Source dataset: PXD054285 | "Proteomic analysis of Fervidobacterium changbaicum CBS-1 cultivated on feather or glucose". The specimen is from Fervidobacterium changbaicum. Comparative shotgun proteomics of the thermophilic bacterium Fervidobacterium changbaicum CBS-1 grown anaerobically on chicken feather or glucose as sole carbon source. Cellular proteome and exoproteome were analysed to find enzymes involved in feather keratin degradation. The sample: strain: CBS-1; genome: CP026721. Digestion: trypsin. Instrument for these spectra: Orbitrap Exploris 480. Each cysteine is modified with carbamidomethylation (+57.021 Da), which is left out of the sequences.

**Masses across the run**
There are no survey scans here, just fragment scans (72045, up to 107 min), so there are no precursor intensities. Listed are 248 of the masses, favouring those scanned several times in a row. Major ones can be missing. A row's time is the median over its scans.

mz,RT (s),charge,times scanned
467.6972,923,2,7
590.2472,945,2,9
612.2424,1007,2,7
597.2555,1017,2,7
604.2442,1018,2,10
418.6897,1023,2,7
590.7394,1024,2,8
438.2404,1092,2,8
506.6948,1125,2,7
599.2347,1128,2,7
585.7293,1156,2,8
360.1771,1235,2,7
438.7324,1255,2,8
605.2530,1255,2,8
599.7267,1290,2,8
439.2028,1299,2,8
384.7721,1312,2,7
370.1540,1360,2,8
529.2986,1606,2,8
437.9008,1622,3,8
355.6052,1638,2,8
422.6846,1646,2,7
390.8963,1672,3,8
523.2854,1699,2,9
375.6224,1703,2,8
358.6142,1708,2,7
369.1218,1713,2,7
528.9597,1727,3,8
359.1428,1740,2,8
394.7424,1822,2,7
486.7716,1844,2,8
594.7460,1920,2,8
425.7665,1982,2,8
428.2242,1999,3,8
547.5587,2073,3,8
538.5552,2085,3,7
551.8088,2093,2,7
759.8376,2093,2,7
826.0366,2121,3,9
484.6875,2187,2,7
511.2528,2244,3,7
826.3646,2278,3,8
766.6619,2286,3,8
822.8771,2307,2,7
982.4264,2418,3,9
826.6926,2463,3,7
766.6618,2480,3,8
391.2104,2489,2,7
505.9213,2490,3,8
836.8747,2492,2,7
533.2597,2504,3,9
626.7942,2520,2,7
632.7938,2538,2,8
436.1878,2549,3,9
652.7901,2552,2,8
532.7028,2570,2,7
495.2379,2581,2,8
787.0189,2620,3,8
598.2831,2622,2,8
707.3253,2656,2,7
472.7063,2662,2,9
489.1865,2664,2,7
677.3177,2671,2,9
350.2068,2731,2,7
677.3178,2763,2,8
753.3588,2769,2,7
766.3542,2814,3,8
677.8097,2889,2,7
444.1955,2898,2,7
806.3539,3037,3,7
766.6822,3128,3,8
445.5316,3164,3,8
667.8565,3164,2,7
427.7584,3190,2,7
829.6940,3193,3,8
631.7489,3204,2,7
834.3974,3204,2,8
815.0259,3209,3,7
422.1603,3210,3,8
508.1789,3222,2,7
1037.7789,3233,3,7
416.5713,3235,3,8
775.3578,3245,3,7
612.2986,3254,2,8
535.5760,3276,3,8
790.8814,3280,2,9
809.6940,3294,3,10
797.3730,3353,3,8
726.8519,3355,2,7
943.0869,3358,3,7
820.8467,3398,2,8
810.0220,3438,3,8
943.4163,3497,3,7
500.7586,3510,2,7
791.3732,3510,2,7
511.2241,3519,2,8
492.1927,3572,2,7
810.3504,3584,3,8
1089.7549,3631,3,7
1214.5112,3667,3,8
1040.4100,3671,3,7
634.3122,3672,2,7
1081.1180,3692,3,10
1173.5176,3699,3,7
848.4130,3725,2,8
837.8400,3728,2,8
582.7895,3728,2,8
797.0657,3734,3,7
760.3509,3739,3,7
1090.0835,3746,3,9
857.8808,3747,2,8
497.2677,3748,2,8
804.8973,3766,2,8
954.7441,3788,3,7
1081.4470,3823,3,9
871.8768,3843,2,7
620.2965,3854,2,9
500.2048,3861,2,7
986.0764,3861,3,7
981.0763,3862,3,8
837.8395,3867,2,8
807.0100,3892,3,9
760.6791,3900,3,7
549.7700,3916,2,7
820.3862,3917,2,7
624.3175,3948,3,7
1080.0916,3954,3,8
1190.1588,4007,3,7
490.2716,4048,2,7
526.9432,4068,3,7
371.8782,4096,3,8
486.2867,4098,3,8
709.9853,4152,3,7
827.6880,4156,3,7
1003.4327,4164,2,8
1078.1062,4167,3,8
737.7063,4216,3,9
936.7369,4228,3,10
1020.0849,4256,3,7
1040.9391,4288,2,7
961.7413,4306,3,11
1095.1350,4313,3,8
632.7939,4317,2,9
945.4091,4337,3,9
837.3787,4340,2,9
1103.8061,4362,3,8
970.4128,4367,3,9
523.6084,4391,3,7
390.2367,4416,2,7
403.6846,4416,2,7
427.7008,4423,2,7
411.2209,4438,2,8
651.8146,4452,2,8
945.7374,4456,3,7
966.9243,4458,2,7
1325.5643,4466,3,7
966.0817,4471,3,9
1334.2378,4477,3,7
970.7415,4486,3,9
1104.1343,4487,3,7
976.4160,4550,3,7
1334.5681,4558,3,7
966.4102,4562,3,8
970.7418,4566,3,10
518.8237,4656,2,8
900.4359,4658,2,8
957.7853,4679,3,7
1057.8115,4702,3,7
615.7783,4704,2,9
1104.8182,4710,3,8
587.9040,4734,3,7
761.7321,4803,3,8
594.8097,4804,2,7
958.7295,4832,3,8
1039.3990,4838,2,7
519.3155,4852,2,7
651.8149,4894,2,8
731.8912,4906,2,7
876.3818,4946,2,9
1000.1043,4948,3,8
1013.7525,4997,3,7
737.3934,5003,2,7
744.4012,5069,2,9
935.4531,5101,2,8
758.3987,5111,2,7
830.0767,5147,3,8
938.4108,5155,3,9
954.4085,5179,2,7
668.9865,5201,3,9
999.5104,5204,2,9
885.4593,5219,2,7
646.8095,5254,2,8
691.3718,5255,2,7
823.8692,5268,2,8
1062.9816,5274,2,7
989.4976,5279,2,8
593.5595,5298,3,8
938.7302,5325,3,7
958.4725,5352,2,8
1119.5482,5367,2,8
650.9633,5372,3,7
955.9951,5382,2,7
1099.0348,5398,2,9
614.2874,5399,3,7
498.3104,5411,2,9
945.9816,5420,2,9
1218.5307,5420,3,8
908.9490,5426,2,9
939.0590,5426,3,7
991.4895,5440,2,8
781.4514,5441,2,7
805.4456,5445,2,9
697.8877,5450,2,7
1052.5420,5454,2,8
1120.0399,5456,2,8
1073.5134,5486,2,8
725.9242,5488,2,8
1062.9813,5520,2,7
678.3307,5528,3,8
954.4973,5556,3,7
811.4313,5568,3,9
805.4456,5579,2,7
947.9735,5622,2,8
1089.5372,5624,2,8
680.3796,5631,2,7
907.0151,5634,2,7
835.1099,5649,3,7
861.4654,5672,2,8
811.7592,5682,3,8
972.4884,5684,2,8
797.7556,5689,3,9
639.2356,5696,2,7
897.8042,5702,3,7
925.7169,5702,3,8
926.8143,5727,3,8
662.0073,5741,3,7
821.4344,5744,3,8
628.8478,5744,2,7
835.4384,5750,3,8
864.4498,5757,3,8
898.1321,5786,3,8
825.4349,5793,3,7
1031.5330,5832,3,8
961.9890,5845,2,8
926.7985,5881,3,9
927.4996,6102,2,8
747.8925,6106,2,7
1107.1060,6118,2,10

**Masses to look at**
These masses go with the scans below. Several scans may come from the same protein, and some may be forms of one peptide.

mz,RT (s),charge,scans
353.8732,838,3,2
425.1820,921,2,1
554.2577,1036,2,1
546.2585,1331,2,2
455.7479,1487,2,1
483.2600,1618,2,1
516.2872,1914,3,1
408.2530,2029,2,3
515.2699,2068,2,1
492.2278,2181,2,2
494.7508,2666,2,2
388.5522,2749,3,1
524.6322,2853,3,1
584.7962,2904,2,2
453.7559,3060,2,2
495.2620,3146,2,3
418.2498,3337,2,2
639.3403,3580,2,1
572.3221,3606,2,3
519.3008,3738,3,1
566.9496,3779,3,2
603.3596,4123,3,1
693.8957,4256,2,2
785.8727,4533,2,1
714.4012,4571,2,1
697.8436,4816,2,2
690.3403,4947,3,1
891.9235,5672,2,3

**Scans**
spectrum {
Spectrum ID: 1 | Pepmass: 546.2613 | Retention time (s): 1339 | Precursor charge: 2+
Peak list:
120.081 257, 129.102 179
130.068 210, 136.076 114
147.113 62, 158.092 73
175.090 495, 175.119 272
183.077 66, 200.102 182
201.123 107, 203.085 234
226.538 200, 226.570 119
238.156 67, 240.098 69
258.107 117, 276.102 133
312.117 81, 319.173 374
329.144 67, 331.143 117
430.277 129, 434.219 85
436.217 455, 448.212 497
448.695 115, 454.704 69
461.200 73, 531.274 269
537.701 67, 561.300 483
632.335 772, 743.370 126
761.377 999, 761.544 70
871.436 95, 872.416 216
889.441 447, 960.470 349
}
Possible peptides:
- MAQEALESGR (99%)
Protein: Pyrimidine-nucleoside phosphorylase (deoA, A0ABX5QTC5)
Peaks accounted for: y1-NH3+ 158.09; a2+ 175.09; y1+ 175.12; AQ internal 200.10; b2+ 203.09; QE-H2O internal 240.10; QE internal 258.11; y3+ 319.17; AQE internal 329.14; b3+ 331.14; y8-H2O++ 436.22; y4+ 448.21; y5+ 561.30; y6+ 632.34; y7-H2O+ 743.37; y7+ 761.38; y8-H2O+ 871.44; y8-NH3+ 872.42; y8+ 889.44; y9+ 960.47

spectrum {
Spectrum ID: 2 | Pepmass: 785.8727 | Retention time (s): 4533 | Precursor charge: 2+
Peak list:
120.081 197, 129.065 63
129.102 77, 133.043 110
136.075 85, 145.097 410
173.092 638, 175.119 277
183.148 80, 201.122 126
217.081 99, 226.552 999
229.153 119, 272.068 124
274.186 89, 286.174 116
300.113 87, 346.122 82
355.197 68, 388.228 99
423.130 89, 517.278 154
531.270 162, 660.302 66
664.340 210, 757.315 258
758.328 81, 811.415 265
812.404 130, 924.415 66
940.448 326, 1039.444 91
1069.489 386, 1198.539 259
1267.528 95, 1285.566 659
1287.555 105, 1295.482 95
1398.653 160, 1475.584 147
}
Possible peptides:
- TALSEEEFFENVR (99%)
Protein: Pyrimidine-nucleoside phosphorylase (deoA, A0ABX5QTC5)
Peaks accounted for: Imm-F 120.08; a2+ 145.10; b2+ 173.09; y1+ 175.12; LS internal 201.12; SE internal 217.08; y2+ 274.19; b3+ 286.17; SEE internal 346.12; b4-H2O+ 355.20; y3+ 388.23; y4+ 517.28; y5+ 664.34; y6+ 811.42; y7+ 940.45; y8+ 1069.49; y9+ 1198.54; y10+ 1285.57; y11+ 1398.65

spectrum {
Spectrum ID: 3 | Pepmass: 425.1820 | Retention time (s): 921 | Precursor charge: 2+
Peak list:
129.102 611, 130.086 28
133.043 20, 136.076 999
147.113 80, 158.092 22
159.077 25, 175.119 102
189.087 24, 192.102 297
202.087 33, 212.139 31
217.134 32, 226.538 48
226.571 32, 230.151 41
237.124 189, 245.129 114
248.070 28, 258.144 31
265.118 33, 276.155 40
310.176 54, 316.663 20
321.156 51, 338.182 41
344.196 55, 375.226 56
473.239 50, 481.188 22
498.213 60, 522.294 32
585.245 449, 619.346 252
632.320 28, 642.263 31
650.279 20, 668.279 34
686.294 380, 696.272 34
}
Possible peptides: unidentified

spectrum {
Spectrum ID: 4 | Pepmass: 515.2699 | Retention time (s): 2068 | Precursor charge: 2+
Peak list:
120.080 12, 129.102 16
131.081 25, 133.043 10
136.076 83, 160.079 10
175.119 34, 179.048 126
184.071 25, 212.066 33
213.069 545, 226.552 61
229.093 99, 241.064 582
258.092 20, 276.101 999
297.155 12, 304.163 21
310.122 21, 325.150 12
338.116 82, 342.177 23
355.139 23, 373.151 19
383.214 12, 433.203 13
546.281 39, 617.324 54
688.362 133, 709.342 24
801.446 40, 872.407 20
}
Possible peptides:
- NNIAALEER (99%)
Protein: SLH domain-containing protein (CBS1_07150, A0AAE5XC89)
Peaks accounted for: y1+ 175.12; b2-NH3+ 212.07; b2+ 229.09; y2+ 304.16; b3-NH3+ 325.15; b3+ 342.18; y3+ 433.20; y5+ 617.32; y6+ 688.36; y7+ 801.45

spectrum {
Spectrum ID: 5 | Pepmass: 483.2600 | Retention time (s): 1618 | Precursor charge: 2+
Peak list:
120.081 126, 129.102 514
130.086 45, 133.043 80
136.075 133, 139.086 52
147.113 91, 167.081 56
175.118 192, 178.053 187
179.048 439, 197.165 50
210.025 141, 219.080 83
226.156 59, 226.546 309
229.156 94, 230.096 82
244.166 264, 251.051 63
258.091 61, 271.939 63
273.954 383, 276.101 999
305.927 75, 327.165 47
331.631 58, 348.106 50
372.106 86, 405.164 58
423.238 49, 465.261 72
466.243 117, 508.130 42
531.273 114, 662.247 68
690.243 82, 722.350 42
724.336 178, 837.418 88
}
Possible peptides:
- KLGYEMPK (90%)
Peaks accounted for: y1-H2O+ 129.10; y1-NH3+ 130.09; Imm-Y 136.08; y1+ 147.11; y2-H2O+ 226.16; y2+ 244.17; b6+ 722.35; y6+ 724.34; y7+ 837.42

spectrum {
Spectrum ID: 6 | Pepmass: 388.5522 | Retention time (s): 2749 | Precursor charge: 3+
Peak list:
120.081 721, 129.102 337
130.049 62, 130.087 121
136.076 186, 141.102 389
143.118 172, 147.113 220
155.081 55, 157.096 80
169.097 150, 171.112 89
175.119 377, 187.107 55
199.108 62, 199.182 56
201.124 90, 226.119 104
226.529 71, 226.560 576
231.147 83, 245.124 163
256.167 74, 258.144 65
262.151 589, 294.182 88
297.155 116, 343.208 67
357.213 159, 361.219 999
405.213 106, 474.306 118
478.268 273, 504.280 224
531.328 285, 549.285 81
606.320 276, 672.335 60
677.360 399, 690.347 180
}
Possible peptides:
- KEVFEGLVSR (99%)
Protein: SLH domain-containing protein (CBS1_07150, A0AAE5XC89)
Peaks accounted for: Imm-F 120.08; GL-CO internal 143.12; VS-H2O internal 169.10; GL internal 171.11; y1+ 175.12; VS internal 187.11; y2-NH3+ 245.12; b2+ 258.14; y2+ 262.15; y3-H2O+ 343.21; b3+ 357.21; y3+ 361.22; y4+ 474.31; b4+ 504.28; y5+ 531.33; b6-H2O+ 672.34; b6+ 690.35

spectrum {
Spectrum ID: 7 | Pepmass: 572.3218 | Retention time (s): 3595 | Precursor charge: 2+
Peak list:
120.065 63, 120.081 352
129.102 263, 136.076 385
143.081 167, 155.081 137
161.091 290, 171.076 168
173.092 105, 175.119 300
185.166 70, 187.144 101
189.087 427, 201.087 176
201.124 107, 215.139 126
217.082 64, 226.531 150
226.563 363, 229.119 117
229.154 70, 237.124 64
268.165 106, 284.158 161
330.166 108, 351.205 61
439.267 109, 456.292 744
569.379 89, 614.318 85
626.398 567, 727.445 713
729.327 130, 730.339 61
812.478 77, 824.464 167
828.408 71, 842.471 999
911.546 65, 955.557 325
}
Possible peptides:
- STLDTGLPAIR (40%)
- STIDTGLPAIR (40%)
- STIDTGLPALR (15%)
Protein: SLH domain-containing protein (CBS1_07150, A0AAE5XC89)
Peaks accounted for, assuming the first: a2+ 161.09; b2-H2O+ 171.08; y1+ 175.12; TL-CO internal 187.14; b2+ 189.09; LD-CO internal 201.12; TL internal 215.14; DT internal 217.08; LD internal 229.12; GLP internal 268.17; b3-H2O+ 284.16; TLD internal 330.17; y4-NH3+ 439.27; y4+ 456.29; y5+ 569.38; y6+ 626.40; y7+ 727.45; y8-H2O+ 824.46; y8+ 842.47; y9+ 955.56

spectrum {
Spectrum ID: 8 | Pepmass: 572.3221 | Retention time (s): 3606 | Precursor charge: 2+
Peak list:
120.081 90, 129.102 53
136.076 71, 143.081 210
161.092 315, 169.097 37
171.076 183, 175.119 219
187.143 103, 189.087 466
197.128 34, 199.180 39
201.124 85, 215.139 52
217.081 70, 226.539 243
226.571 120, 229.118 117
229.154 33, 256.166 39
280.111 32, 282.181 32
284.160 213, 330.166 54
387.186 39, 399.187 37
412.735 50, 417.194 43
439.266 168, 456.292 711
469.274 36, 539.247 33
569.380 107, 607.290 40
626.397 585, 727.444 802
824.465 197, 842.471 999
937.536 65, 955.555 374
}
Possible peptides:
- STLDTGLPAIR (40%)
- STIDTGLPAIR (40%)
- STIDTGLPALR (15%)
Protein: SLH domain-containing protein (CBS1_07150, A0AAE5XC89)
Peaks accounted for, assuming the first: a2+ 161.09; PA internal 169.10; b2-H2O+ 171.08; y1+ 175.12; TL-CO internal 187.14; b2+ 189.09; TL-H2O internal 197.13; LD-CO internal 201.12; TL internal 215.14; DT internal 217.08; LD internal 229.12; LPA internal 282.18; b3-H2O+ 284.16; TLD internal 330.17; LDTG internal 387.19; b4-H2O+ 399.19; y8-H2O++ 412.74; b4+ 417.19; y4-NH3+ 439.27; y4+ 456.29; y9-H2O++ 469.27; y5+ 569.38; y6+ 626.40; y7+ 727.44; y8-H2O+ 824.47; y8+ 842.47; y9-H2O+ 937.54; y9+ 955.56

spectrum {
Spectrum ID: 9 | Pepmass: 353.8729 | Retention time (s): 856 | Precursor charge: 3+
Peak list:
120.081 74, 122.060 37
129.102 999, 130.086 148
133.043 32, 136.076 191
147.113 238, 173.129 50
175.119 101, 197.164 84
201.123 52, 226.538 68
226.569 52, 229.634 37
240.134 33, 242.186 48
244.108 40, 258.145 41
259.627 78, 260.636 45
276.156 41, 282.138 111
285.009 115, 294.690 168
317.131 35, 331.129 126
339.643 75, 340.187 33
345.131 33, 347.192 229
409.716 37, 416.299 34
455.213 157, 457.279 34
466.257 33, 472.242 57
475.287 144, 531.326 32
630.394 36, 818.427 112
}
Possible peptides:
- KIDDLKAEK (99%)
Protein: SLH domain-containing protein (CBS1_07150, A0AAE5XC89)
Peaks accounted for: y1-H2O+ 129.10; y1-NH3+ 130.09; y1+ 147.11; y4-NH3++ 229.63; b2+ 242.19; y2-H2O+ 258.15; y2+ 276.16; y5++ 294.69; b3-NH3+ 340.19; y3+ 347.19; y7++ 409.72; b4-NH3+ 455.21; y4-H2O+ 457.28; y8++ 466.26; b4+ 472.24; y4+ 475.29; y7+ 818.43

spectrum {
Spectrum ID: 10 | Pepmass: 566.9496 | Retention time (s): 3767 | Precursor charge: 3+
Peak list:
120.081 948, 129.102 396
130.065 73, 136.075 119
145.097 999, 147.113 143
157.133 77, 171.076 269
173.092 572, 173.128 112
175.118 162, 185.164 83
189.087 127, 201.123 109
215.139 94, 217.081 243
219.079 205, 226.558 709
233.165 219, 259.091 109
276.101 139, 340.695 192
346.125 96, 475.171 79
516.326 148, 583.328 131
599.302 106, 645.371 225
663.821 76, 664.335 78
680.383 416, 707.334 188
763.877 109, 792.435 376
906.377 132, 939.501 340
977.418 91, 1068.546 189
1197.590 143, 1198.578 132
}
Against scan 2, this peptide measures about 128.10 Da heavier. Shared peaks include scan 2's b2+. Shifted by that mass: that scan's y3+ to 516.33 (y4+ here), y4+ to 645.37 (y5+ here), y5+ to 792.44 (y6+ here), y6+ to 939.50 (y7+ here), y7+ to 1068.55 (y8+ here).
Possible peptides:
- TALSEEEFFENVRK (99%)
Protein: Pyrimidine-nucleoside phosphorylase (deoA, A0ABX5QTC5)
Peaks accounted for: Imm-F 120.08; y1-H2O+ 129.10; a2+ 145.10; y1+ 147.11; b2+ 173.09; LS-CO internal 173.13; SE-CO internal 189.09; LS internal 201.12; SE internal 217.08; EE internal 259.09; SEE internal 346.13; SEEE internal 475.17; y4+ 516.33; y9++ 599.30; y5+ 645.37; y10++ 663.82; y11++ 707.33; y12++ 763.88; y6+ 792.44; y7+ 939.50; y8+ 1068.55; y9+ 1197.59

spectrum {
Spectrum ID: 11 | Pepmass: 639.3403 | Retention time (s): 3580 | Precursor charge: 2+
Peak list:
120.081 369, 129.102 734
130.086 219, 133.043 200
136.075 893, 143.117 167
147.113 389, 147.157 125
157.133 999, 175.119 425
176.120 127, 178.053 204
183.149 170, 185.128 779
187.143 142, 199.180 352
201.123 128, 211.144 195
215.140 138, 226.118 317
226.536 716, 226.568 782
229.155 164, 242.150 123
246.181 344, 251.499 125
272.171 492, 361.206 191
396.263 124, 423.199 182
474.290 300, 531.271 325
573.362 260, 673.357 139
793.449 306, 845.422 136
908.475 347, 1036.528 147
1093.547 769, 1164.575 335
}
Possible peptides:
- LAGGADGYVLDVK (99%)
Protein: Pyrimidine-nucleoside phosphorylase (deoA, A0ABX5QTC5)
Peaks accounted for: y1-H2O+ 129.10; y1-NH3+ 130.09; Imm-Y 136.08; y1+ 147.11; a2+ 157.13; b2+ 185.13; y2-NH3+ 229.16; b3+ 242.15; y2+ 246.18; y3+ 361.21; y4+ 474.29; y5+ 573.36; y7+ 793.45; y8+ 908.48; y10+ 1036.53; y11+ 1093.55; y12+ 1164.58

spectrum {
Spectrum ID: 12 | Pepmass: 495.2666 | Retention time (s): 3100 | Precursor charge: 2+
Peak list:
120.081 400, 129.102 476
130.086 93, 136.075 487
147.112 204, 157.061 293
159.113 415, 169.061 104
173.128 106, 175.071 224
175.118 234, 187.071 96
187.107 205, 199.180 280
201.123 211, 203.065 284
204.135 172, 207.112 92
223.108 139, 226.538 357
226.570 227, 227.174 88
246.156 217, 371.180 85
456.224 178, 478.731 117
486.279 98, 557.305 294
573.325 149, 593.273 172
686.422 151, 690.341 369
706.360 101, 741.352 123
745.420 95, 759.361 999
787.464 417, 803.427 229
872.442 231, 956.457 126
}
Possible peptides:
- SVISELDAR (98%)
Protein: SLH domain-containing protein (CBS1_07150, A0AAE5XC89)
Peaks accounted for: a2+ 159.11; y1+ 175.12; b2+ 187.11; y2+ 246.16; y6+ 690.34; y7+ 803.43

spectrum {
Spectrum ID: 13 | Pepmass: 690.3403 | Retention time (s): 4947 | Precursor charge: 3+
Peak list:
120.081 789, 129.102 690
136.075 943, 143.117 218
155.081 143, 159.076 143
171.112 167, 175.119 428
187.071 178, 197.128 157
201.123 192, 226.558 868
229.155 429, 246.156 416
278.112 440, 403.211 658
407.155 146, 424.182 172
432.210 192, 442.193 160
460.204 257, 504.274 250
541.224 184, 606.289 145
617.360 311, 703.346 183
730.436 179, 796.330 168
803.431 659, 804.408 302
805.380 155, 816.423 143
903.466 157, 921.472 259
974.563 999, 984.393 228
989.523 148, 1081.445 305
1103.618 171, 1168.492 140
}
Relative to scan 12, the neutral mass is about 1079.48 Da heavier. Shared peaks include that scan's y1+, y2+ and y7+.
Possible peptides:
- GTKVSSDEFESVISELDAR (75%)
- something unlisted (25%)
Protein: SLH domain-containing protein (CBS1_07150, A0AAE5XC89), if the peptide is right
Peaks accounted for: Imm-F 120.08; b2+ 159.08; y1+ 175.12; y2+ 246.16; y7+ 803.43; y9+ 989.52

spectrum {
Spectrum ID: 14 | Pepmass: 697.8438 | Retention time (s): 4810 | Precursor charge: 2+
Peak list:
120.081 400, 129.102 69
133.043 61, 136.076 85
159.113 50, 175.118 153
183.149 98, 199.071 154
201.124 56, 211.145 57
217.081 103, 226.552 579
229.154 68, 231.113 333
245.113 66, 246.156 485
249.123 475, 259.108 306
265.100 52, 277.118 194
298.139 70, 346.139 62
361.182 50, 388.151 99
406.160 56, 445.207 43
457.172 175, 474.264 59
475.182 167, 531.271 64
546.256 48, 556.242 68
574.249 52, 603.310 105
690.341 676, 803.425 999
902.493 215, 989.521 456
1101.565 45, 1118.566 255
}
Against scan 12, this peptide measures about 405.15 Da heavier. Recurring here: that scan's y1+, y2+, y6+ and y7+.
Possible peptides:
- EFESVISELDAR (99%)
Protein: SLH domain-containing protein (CBS1_07150, A0AAE5XC89)
Peaks accounted for: Imm-F 120.08; y1+ 175.12; ES-H2O internal 199.07; IS internal 201.12; ES internal 217.08; y2+ 246.16; a2+ 249.12; b2-H2O+ 259.11; b2+ 277.12; y3+ 361.18; b3-H2O+ 388.15; b3+ 406.16; y4+ 474.26; b4-H2O+ 475.18; b5-H2O+ 574.25; y5+ 603.31; y6+ 690.34; y7+ 803.43; y8+ 902.49; y9+ 989.52; y10+ 1118.57

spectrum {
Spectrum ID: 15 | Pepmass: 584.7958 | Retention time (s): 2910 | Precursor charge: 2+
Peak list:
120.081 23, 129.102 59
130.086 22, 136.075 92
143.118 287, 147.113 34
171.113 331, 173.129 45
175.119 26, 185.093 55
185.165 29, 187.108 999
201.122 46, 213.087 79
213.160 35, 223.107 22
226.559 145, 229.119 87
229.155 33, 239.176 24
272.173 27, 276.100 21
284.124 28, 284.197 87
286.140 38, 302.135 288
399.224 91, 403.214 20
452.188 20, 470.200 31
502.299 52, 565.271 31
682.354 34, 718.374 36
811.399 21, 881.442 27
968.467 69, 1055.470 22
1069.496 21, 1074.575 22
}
Possible peptides:
- VTSYTDVRID (90%)
Protein: SLH domain-containing protein (CBS1_07150, A0AAE5XC89)
Peaks accounted for: Imm-Y 136.08; a2+ 173.13; b2+ 201.12; y2-H2O+ 229.12; y4+ 502.30; y6+ 718.37; y7+ 881.44; y8+ 968.47; y9+ 1069.50

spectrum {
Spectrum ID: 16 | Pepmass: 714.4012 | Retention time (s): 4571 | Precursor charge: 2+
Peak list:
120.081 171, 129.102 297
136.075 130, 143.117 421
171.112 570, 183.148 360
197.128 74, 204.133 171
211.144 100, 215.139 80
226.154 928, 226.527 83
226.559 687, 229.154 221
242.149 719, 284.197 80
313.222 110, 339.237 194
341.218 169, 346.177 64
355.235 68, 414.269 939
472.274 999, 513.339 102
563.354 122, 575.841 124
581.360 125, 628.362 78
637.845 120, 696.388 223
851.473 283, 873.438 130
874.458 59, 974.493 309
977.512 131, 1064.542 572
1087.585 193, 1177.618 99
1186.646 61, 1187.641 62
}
Possible peptides:
- AVAVLTNMDVPLGK (99%)
Protein: Pyrimidine-nucleoside phosphorylase (deoA, A0ABX5QTC5)
Peaks accounted for: y1-H2O+ 129.10; a2+ 143.12; b2+ 171.11; y2+ 204.13; b3+ 242.15; AVL internal 284.20; a4+ 313.22; b4+ 341.22; y4+ 414.27; y5+ 513.34; y6+ 628.36; y8+ 873.44; y9+ 974.49; y10+ 1087.59; y11+ 1186.65; y11+ 13C 1187.64

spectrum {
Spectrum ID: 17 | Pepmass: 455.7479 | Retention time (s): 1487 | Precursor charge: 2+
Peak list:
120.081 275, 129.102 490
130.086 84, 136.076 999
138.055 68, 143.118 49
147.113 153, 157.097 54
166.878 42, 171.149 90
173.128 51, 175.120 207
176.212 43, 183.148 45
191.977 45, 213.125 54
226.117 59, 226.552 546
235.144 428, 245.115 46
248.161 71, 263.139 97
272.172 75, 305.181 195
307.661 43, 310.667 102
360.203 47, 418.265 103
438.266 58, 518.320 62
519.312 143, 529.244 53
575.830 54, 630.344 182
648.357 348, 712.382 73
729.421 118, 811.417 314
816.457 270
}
Possible peptides:
- VYETLGTK (99%)
Protein: SLH domain-containing protein (CBS1_07150, A0AAE5XC89)
Peaks accounted for: y1-H2O+ 129.10; y1-NH3+ 130.09; Imm-Y 136.08; y1+ 147.11; a2+ 235.14; y2+ 248.16; b2+ 263.14; y3+ 305.18; y4+ 418.27; y5+ 519.31; y6-H2O+ 630.34; y6+ 648.36; y7+ 811.42

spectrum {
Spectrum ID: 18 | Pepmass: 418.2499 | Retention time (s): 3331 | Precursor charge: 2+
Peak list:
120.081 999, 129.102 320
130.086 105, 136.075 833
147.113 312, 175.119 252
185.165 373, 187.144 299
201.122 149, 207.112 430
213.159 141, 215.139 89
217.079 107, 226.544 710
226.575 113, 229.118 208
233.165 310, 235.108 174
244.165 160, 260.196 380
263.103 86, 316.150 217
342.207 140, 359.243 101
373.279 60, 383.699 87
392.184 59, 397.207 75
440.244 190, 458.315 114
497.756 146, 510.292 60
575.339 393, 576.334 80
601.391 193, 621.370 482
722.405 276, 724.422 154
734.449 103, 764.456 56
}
Possible peptides:
- AYDIILK (80%)
- something unlisted (20%)
Protein: Pyrimidine-nucleoside phosphorylase (deoA, A0ABX5QTC5), if the peptide is right
Peaks accounted for: y1-H2O+ 129.10; y1-NH3+ 130.09; Imm-Y 136.08; y1+ 147.11; a2+ 207.11; b2+ 235.11; y2+ 260.20; y3+ 373.28; YDI internal 392.18; y5+ 601.39; y6+ 764.46

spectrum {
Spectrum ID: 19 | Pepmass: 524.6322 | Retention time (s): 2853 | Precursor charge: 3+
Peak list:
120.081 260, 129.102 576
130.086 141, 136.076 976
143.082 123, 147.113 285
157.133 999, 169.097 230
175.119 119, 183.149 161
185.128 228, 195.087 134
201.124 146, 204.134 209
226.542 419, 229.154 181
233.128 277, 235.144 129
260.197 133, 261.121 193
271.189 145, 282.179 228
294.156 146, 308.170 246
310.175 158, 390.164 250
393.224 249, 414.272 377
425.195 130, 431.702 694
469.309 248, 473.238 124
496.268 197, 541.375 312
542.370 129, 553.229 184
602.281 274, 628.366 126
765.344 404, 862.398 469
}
Relative to scan 16, this peptide measures about 144.09 Da heavier. Shared peaks include scan 16's y2+, y4+ and y6+.
Possible peptides:
- KAVAVLTNM[Oxidation]DVPLGK (90%)
Protein: Pyrimidine-nucleoside phosphorylase (deoA, A0ABX5QTC5)
Peaks accounted for: y1-H2O+ 129.10; y1-NH3+ 130.09; y1+ 147.11; y2+ 204.13; b3-NH3+ 282.18; y4+ 414.27; b5+ 469.31; y6+ 628.37

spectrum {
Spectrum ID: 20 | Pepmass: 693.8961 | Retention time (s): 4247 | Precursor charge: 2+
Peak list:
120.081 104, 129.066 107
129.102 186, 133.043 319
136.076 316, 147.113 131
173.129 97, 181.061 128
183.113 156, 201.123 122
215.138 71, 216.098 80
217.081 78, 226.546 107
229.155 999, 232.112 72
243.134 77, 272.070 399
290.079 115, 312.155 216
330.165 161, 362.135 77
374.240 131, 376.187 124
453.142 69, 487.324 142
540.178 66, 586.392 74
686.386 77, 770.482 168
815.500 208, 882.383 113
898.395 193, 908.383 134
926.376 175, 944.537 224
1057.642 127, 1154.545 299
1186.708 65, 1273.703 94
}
Possible peptides:
- ISELETQVLNIK (99%)
Protein: SLH domain-containing protein (CBS1_07150, A0AAE5XC89)
Peaks accounted for: y1-H2O+ 129.10; y1+ 147.11; a2+ 173.13; b2-H2O+ 183.11; b2+ 201.12; b3-H2O+ 312.16; b3+ 330.17; y3+ 374.24; y4+ 487.32; y5+ 586.39; y7+ 815.50; y8+ 944.54; y11+ 1273.70

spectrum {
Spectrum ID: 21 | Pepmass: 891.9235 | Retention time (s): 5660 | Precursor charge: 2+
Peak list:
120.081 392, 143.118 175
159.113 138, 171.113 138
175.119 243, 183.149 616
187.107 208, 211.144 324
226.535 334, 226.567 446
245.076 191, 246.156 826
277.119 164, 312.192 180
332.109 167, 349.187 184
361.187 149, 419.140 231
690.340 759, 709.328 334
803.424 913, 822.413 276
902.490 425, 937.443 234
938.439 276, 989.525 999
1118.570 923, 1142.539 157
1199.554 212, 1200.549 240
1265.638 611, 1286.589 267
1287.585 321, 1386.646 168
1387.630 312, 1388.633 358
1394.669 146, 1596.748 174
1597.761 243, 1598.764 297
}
Relative to scan 14, the neutral mass is about 388.16 Da heavier. Recurring here: scan 14's y1+, y2+, y3+, y6+, y7+, y8+, y9+ and y10+.
Possible peptides:
- VSSDEFESVISELDAR (99%)
Protein: SLH domain-containing protein (CBS1_07150, A0AAE5XC89)
Peaks accounted for: Imm-F 120.08; a2+ 159.11; y1+ 175.12; b2+ 187.11; DE internal 245.08; y2+ 246.16; EF internal 277.12; SDE internal 332.11; y3+ 361.19; SSDE internal 419.14; y6+ 690.34; y7+ 803.42; y8+ 902.49; y9+ 989.53; y10+ 1118.57; y11+ 1265.64; y12+ 1394.67; y14+ 1596.75; y14+ 13C 1597.76; y14+ 13C2 1598.76

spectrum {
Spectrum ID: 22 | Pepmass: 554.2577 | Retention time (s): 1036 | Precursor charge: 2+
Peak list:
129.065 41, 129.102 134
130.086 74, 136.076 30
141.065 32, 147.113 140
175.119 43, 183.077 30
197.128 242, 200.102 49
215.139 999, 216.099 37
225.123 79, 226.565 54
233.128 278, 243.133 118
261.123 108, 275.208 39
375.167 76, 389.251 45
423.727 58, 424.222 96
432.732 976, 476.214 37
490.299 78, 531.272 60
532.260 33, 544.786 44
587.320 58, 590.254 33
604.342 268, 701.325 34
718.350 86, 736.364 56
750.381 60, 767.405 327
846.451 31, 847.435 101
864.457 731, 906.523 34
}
Possible peptides:
- M[Oxidation]AQEALESGR (60%)
- something unlisted (40%)
Protein: Pyrimidine-nucleoside phosphorylase (deoA, A0ABX5QTC5), if the peptide is right
Peaks accounted for: y1+ 175.12

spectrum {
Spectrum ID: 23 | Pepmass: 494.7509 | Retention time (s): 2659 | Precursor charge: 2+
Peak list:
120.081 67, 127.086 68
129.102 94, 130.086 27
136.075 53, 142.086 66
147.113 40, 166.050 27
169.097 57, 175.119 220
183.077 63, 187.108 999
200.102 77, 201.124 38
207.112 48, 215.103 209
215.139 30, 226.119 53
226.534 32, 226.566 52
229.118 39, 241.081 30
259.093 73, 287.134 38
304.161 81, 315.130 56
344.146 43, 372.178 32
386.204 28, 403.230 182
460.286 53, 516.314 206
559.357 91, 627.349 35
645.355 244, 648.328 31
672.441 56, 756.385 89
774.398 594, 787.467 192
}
Possible peptides:
- DDIELNAAK (90%)
Protein: SLH domain-containing protein (CBS1_07150, A0AAE5XC89)
Peaks accounted for: y1-H2O+ 129.10; y1-NH3+ 130.09; y1+ 147.11; y2-NH3+ 201.12; b3+ 344.15; y4-NH3+ 386.20; y4+ 403.23; y5+ 516.31; y6-H2O+ 627.35; y6+ 645.36
Looks chimeric with: AQDIVTAIR/2 at m/z 493.78, with y1+ 175.12; b2+ 200.10; b3+ 315.13; y4+ 460.29; y5+ 559.36; y6+ 672.44; y7+ 787.47

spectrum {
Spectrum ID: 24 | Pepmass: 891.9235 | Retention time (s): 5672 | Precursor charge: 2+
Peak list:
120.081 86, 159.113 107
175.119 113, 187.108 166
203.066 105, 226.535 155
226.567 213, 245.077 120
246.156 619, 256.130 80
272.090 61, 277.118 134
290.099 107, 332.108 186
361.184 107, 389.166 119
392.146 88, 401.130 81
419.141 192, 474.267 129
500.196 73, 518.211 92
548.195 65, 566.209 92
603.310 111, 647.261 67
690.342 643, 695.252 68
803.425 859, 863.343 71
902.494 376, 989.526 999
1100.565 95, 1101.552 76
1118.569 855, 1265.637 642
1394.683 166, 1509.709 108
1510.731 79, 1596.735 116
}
Same precursor as scan 21 and at about the same time. The peaks in common include scan 21's y6+, y7+, y8+, y9+, y10+, y11+, y12+ and y14+.
Possible peptides:
- VSSDEFESVISELDAR (99%)
Protein: SLH domain-containing protein (CBS1_07150, A0AAE5XC89)
Peaks accounted for: Imm-F 120.08; a2+ 159.11; y1+ 175.12; b2+ 187.11; SD internal 203.07; DE internal 245.08; y2+ 246.16; b3-H2O+ 256.13; EF internal 277.12; SSD internal 290.10; SDE internal 332.11; y3+ 361.18; b4+ 389.17; DEF internal 392.15; SSDE internal 419.14; y4+ 474.27; b5-H2O+ 500.20; b5+ 518.21; y5+ 603.31; y6+ 690.34; y7+ 803.43; b8-H2O+ 863.34; y8+ 902.49; y9+ 989.53; y10-H2O+ 1100.57; y10-NH3+ 1101.55; y10+ 1118.57; y11+ 1265.64; y12+ 1394.68; y13+ 1509.71; y14+ 1596.74

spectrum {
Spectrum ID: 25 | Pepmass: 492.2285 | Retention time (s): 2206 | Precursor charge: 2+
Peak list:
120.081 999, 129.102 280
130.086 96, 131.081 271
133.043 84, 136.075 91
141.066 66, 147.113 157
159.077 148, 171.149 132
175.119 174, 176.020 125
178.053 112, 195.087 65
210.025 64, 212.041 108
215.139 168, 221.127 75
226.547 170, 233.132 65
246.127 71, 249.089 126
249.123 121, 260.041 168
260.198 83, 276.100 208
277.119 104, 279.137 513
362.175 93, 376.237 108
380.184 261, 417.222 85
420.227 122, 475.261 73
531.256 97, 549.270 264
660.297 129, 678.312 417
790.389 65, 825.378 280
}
Possible peptides:
- GTFEECLK (99%)
Protein: Pyrimidine-nucleoside phosphorylase (deoA, A0ABX5QTC5)
Peaks accounted for: Imm-F 120.08; y1-H2O+ 129.10; y1-NH3+ 130.09; a2+ 131.08; Imm-C(cam) 133.04; b2-H2O+ 141.07; y1+ 147.11; b2+ 159.08; TF-CO internal 221.13; TF internal 249.12; y2+ 260.20; FE internal 277.12; y3+ 420.23; y4-H2O+ 531.26; y4+ 549.27; y5-H2O+ 660.30; y5+ 678.31; y6+ 825.38

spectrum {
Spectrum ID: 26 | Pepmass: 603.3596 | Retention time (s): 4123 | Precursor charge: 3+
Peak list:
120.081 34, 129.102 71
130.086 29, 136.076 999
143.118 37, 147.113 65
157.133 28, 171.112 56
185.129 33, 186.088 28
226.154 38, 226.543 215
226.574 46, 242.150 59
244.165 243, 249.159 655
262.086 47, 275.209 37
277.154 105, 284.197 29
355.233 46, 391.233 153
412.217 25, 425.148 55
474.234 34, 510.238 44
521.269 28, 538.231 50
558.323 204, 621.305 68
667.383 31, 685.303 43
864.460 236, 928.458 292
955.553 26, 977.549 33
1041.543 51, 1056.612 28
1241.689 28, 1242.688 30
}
Possible peptides:
- IGIAIVGQTANLVPADKK (90%)
Protein: Pyrimidine-nucleoside phosphorylase (deoA, A0ABX5QTC5)
Peaks accounted for: y1-H2O+ 129.10; y1-NH3+ 130.09; a2+ 143.12; y1+ 147.11; b2+ 171.11; y2+ 275.21; b3+ 284.20; b4+ 355.23; y5+ 558.32; y9+ 955.55; y10+ 1056.61; y12+ 1241.69; y12+ 13C 1242.69
Looks chimeric with: YLGGM[Oxidation]YIFPK/2 at m/z 602.81, with y2+ 244.17; b2+ 277.15; y3+ 391.23; b5+ 538.23; y5+ 667.38; y8+ 928.46; y9+ 1041.54

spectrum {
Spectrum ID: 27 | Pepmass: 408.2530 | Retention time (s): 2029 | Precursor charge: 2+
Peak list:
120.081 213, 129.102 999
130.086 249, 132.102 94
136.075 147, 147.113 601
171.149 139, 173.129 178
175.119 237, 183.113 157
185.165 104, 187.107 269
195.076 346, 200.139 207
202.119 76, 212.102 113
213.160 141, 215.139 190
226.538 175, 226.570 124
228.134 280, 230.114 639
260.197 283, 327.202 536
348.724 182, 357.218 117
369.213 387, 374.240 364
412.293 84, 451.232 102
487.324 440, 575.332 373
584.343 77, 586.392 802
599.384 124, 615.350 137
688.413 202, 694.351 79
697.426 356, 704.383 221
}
Compared with scan 20, the neutral mass is about 571.29 Da lighter. Shared peaks include that scan's y1+, y3+, y4+ and y5+.
Possible peptides:
- TQVLNIK (99%)
Protein: SLH domain-containing protein (CBS1_07150, A0AAE5XC89)
Peaks accounted for: y1-H2O+ 129.10; y1-NH3+ 130.09; y1+ 147.11; a2+ 202.12; b2-H2O+ 212.10; b2+ 230.11; y2+ 260.20; VLN internal 327.20; y3+ 374.24; y4+ 487.32; y5+ 586.39; y6-NH3+ 697.43

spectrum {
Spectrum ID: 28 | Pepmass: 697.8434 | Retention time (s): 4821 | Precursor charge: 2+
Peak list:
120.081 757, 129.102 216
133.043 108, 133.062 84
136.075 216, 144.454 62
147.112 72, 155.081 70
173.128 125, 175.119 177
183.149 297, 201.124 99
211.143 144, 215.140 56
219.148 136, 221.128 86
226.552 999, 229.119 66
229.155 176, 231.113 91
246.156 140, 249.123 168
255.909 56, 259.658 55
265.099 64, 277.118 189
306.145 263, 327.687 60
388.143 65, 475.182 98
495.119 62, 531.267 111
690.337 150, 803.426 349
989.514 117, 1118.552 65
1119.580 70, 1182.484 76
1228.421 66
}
Same precursor as scan 14 and at about the same time. Shared peaks include that scan's b2+, y1+, y2+, y6+, y7+, y9+ and y10+.
Possible peptides:
- EFESVISELDAR (99%)
Protein: SLH domain-containing protein (CBS1_07150, A0AAE5XC89)
Peaks accounted for: Imm-F 120.08; y1+ 175.12; y2+ 246.16; a2+ 249.12; b2+ 277.12; b3-H2O+ 388.14; b4-H2O+ 475.18; y6+ 690.34; y7+ 803.43; y9+ 989.51; y10+ 1118.55

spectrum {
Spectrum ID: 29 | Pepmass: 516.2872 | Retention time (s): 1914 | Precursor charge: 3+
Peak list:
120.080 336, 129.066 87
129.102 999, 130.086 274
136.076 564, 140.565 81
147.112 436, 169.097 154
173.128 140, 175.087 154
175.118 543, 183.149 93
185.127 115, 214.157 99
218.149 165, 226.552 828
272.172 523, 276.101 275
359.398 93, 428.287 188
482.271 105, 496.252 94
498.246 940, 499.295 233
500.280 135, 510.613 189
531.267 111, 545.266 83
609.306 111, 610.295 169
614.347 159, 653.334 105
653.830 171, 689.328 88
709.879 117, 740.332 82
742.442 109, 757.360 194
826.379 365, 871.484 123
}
Possible peptides:
- KLGDYVEKGEPIAK (99%)
Protein: Pyrimidine-nucleoside phosphorylase (deoA, A0ABX5QTC5)
Peaks accounted for: y1-H2O+ 129.10; y1-NH3+ 130.09; Imm-Y 136.08; y1+ 147.11; y2+ 218.15; y4+ 428.29; p-NH3+++ 510.61; y6+ 614.35; y12++ 653.33; y13++ 709.88; y7+ 742.44; y8+ 871.48

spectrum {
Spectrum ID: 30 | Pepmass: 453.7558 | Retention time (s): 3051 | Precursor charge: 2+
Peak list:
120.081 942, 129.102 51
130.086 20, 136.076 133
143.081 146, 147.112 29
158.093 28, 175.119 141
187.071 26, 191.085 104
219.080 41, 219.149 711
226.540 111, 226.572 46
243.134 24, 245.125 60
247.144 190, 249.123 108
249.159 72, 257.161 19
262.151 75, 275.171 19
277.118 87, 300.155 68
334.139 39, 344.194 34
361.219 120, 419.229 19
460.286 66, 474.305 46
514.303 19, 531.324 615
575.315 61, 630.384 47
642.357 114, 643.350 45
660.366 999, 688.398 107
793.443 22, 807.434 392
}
Against scan 6, the neutral mass is about 257.14 Da lighter. The peaks in common include that scan's y1+, y2+, y3+, y4+ and y5+. Moved by the same mass: that scan's b4+ to 247.14 (b2+ here).
Possible peptides:
- VFEGLVSR (99%)
Protein: SLH domain-containing protein (CBS1_07150, A0AAE5XC89)
Peaks accounted for: Imm-F 120.08; y1-NH3+ 158.09; y1+ 175.12; EG internal 187.07; a2+ 219.15; y2-NH3+ 245.13; b2+ 247.14; FE-CO internal 249.12; y5-H2O++ 257.16; y2+ 262.15; FE internal 277.12; EGL internal 300.16; FEG internal 334.14; y3-NH3+ 344.19; y3+ 361.22; y4+ 474.31; y5+ 531.32; y6-H2O+ 642.36; y6+ 660.37; y7+ 807.43

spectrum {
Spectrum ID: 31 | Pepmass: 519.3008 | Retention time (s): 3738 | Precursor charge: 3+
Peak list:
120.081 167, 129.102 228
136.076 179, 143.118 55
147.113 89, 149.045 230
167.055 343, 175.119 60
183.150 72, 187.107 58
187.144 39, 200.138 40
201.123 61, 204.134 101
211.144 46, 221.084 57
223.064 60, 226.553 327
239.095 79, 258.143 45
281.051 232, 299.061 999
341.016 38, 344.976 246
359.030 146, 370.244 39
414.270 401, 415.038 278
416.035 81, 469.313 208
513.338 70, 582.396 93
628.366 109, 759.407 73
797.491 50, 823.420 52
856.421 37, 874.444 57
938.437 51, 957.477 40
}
Relative to scan 19, this peptide measures about 15.99 Da lighter. The peaks in common include that scan's b5+, y1+, y2+, y4+ and y6+.
Possible peptides:
- KAVAVLTNMDVPLGK (99%)
Protein: Pyrimidine-nucleoside phosphorylase (deoA, A0ABX5QTC5)
Peaks accounted for: y1-H2O+ 129.10; y1+ 147.11; y2-NH3+ 187.11; b2+ 200.14; y2+ 204.13; b4+ 370.24; y4+ 414.27; b5+ 469.31; y5+ 513.34; b6+ 582.40; y6+ 628.37; y7+ 759.41; b8+ 797.49; y8-NH3+ 856.42; y9-NH3+ 957.48

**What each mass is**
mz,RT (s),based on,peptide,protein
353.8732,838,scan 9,KIDDLKAEK,SLH domain-containing protein (A0AAE5XC89)
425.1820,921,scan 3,no label,-
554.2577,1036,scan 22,M[Oxidation]AQEALESGR (uncertain),"deoA, if the peptide is right"
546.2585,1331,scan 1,MAQEALESGR,deoA
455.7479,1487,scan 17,VYETLGTK,SLH domain-containing protein (A0AAE5XC89)
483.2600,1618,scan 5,KLGYEMPK,-
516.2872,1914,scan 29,KLGDYVEKGEPIAK,deoA
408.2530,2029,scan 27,TQVLNIK,SLH domain-containing protein (A0AAE5XC89)
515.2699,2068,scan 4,NNIAALEER,SLH domain-containing protein (A0AAE5XC89)
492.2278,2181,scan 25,GTFEECLK,deoA
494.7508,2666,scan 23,DDIELNAAK,SLH domain-containing protein (A0AAE5XC89)
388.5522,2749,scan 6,KEVFEGLVSR,SLH domain-containing protein (A0AAE5XC89)
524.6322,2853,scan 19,KAVAVLTNM[Oxidation]DVPLGK,deoA
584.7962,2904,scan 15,VTSYTDVRID,SLH domain-containing protein (A0AAE5XC89)
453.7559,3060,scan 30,VFEGLVSR,SLH domain-containing protein (A0AAE5XC89)
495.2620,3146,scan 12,SVISELDAR,SLH domain-containing protein (A0AAE5XC89)
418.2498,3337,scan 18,AYDIILK (uncertain),"deoA, if the peptide is right"
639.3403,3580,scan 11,LAGGADGYVLDVK,deoA
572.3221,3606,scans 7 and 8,STLDTGLPAIR (I or L uncertain),SLH domain-containing protein (A0AAE5XC89)
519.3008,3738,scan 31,KAVAVLTNMDVPLGK,deoA
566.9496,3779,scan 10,TALSEEEFFENVRK,deoA
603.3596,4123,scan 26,IGIAIVGQTANLVPADKK,deoA
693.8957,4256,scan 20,ISELETQVLNIK,SLH domain-containing protein (A0AAE5XC89)
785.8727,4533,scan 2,TALSEEEFFENVR,deoA
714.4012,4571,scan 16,AVAVLTNMDVPLGK,deoA
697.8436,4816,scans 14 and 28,EFESVISELDAR,SLH domain-containing protein (A0AAE5XC89)
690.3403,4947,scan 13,GTKVSSDEFESVISELDAR (uncertain),"SLH domain-containing protein (A0AAE5XC89), if the peptide is right"
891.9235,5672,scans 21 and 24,VSSDEFESVISELDAR,SLH domain-containing protein (A0AAE5XC89)

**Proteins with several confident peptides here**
- Scans 1, 2, 10, 11, 16, 19, 25, 26, 29 and 31: 9 peptides of Pyrimidine-nucleoside phosphorylase (deoA, A0ABX5QTC5). These scans cover residues 132-163, 189-201, 231-245, 286-303 and 383-396 of its 434 residues. Scans 18 and 22 may belong here too.
- Scans 4, 6, 7, 8, 9, 12, 14, 15, 17, 20, 21, 23, 24, 27, 28 and 30: 13 peptides of SLH domain-containing protein (CBS1_07150, A0AAE5XC89). These scans cover residues 220-229, 240-286, 294-312, 323-331 and 408-416 of its 448 residues. Scan 13 may belong here too.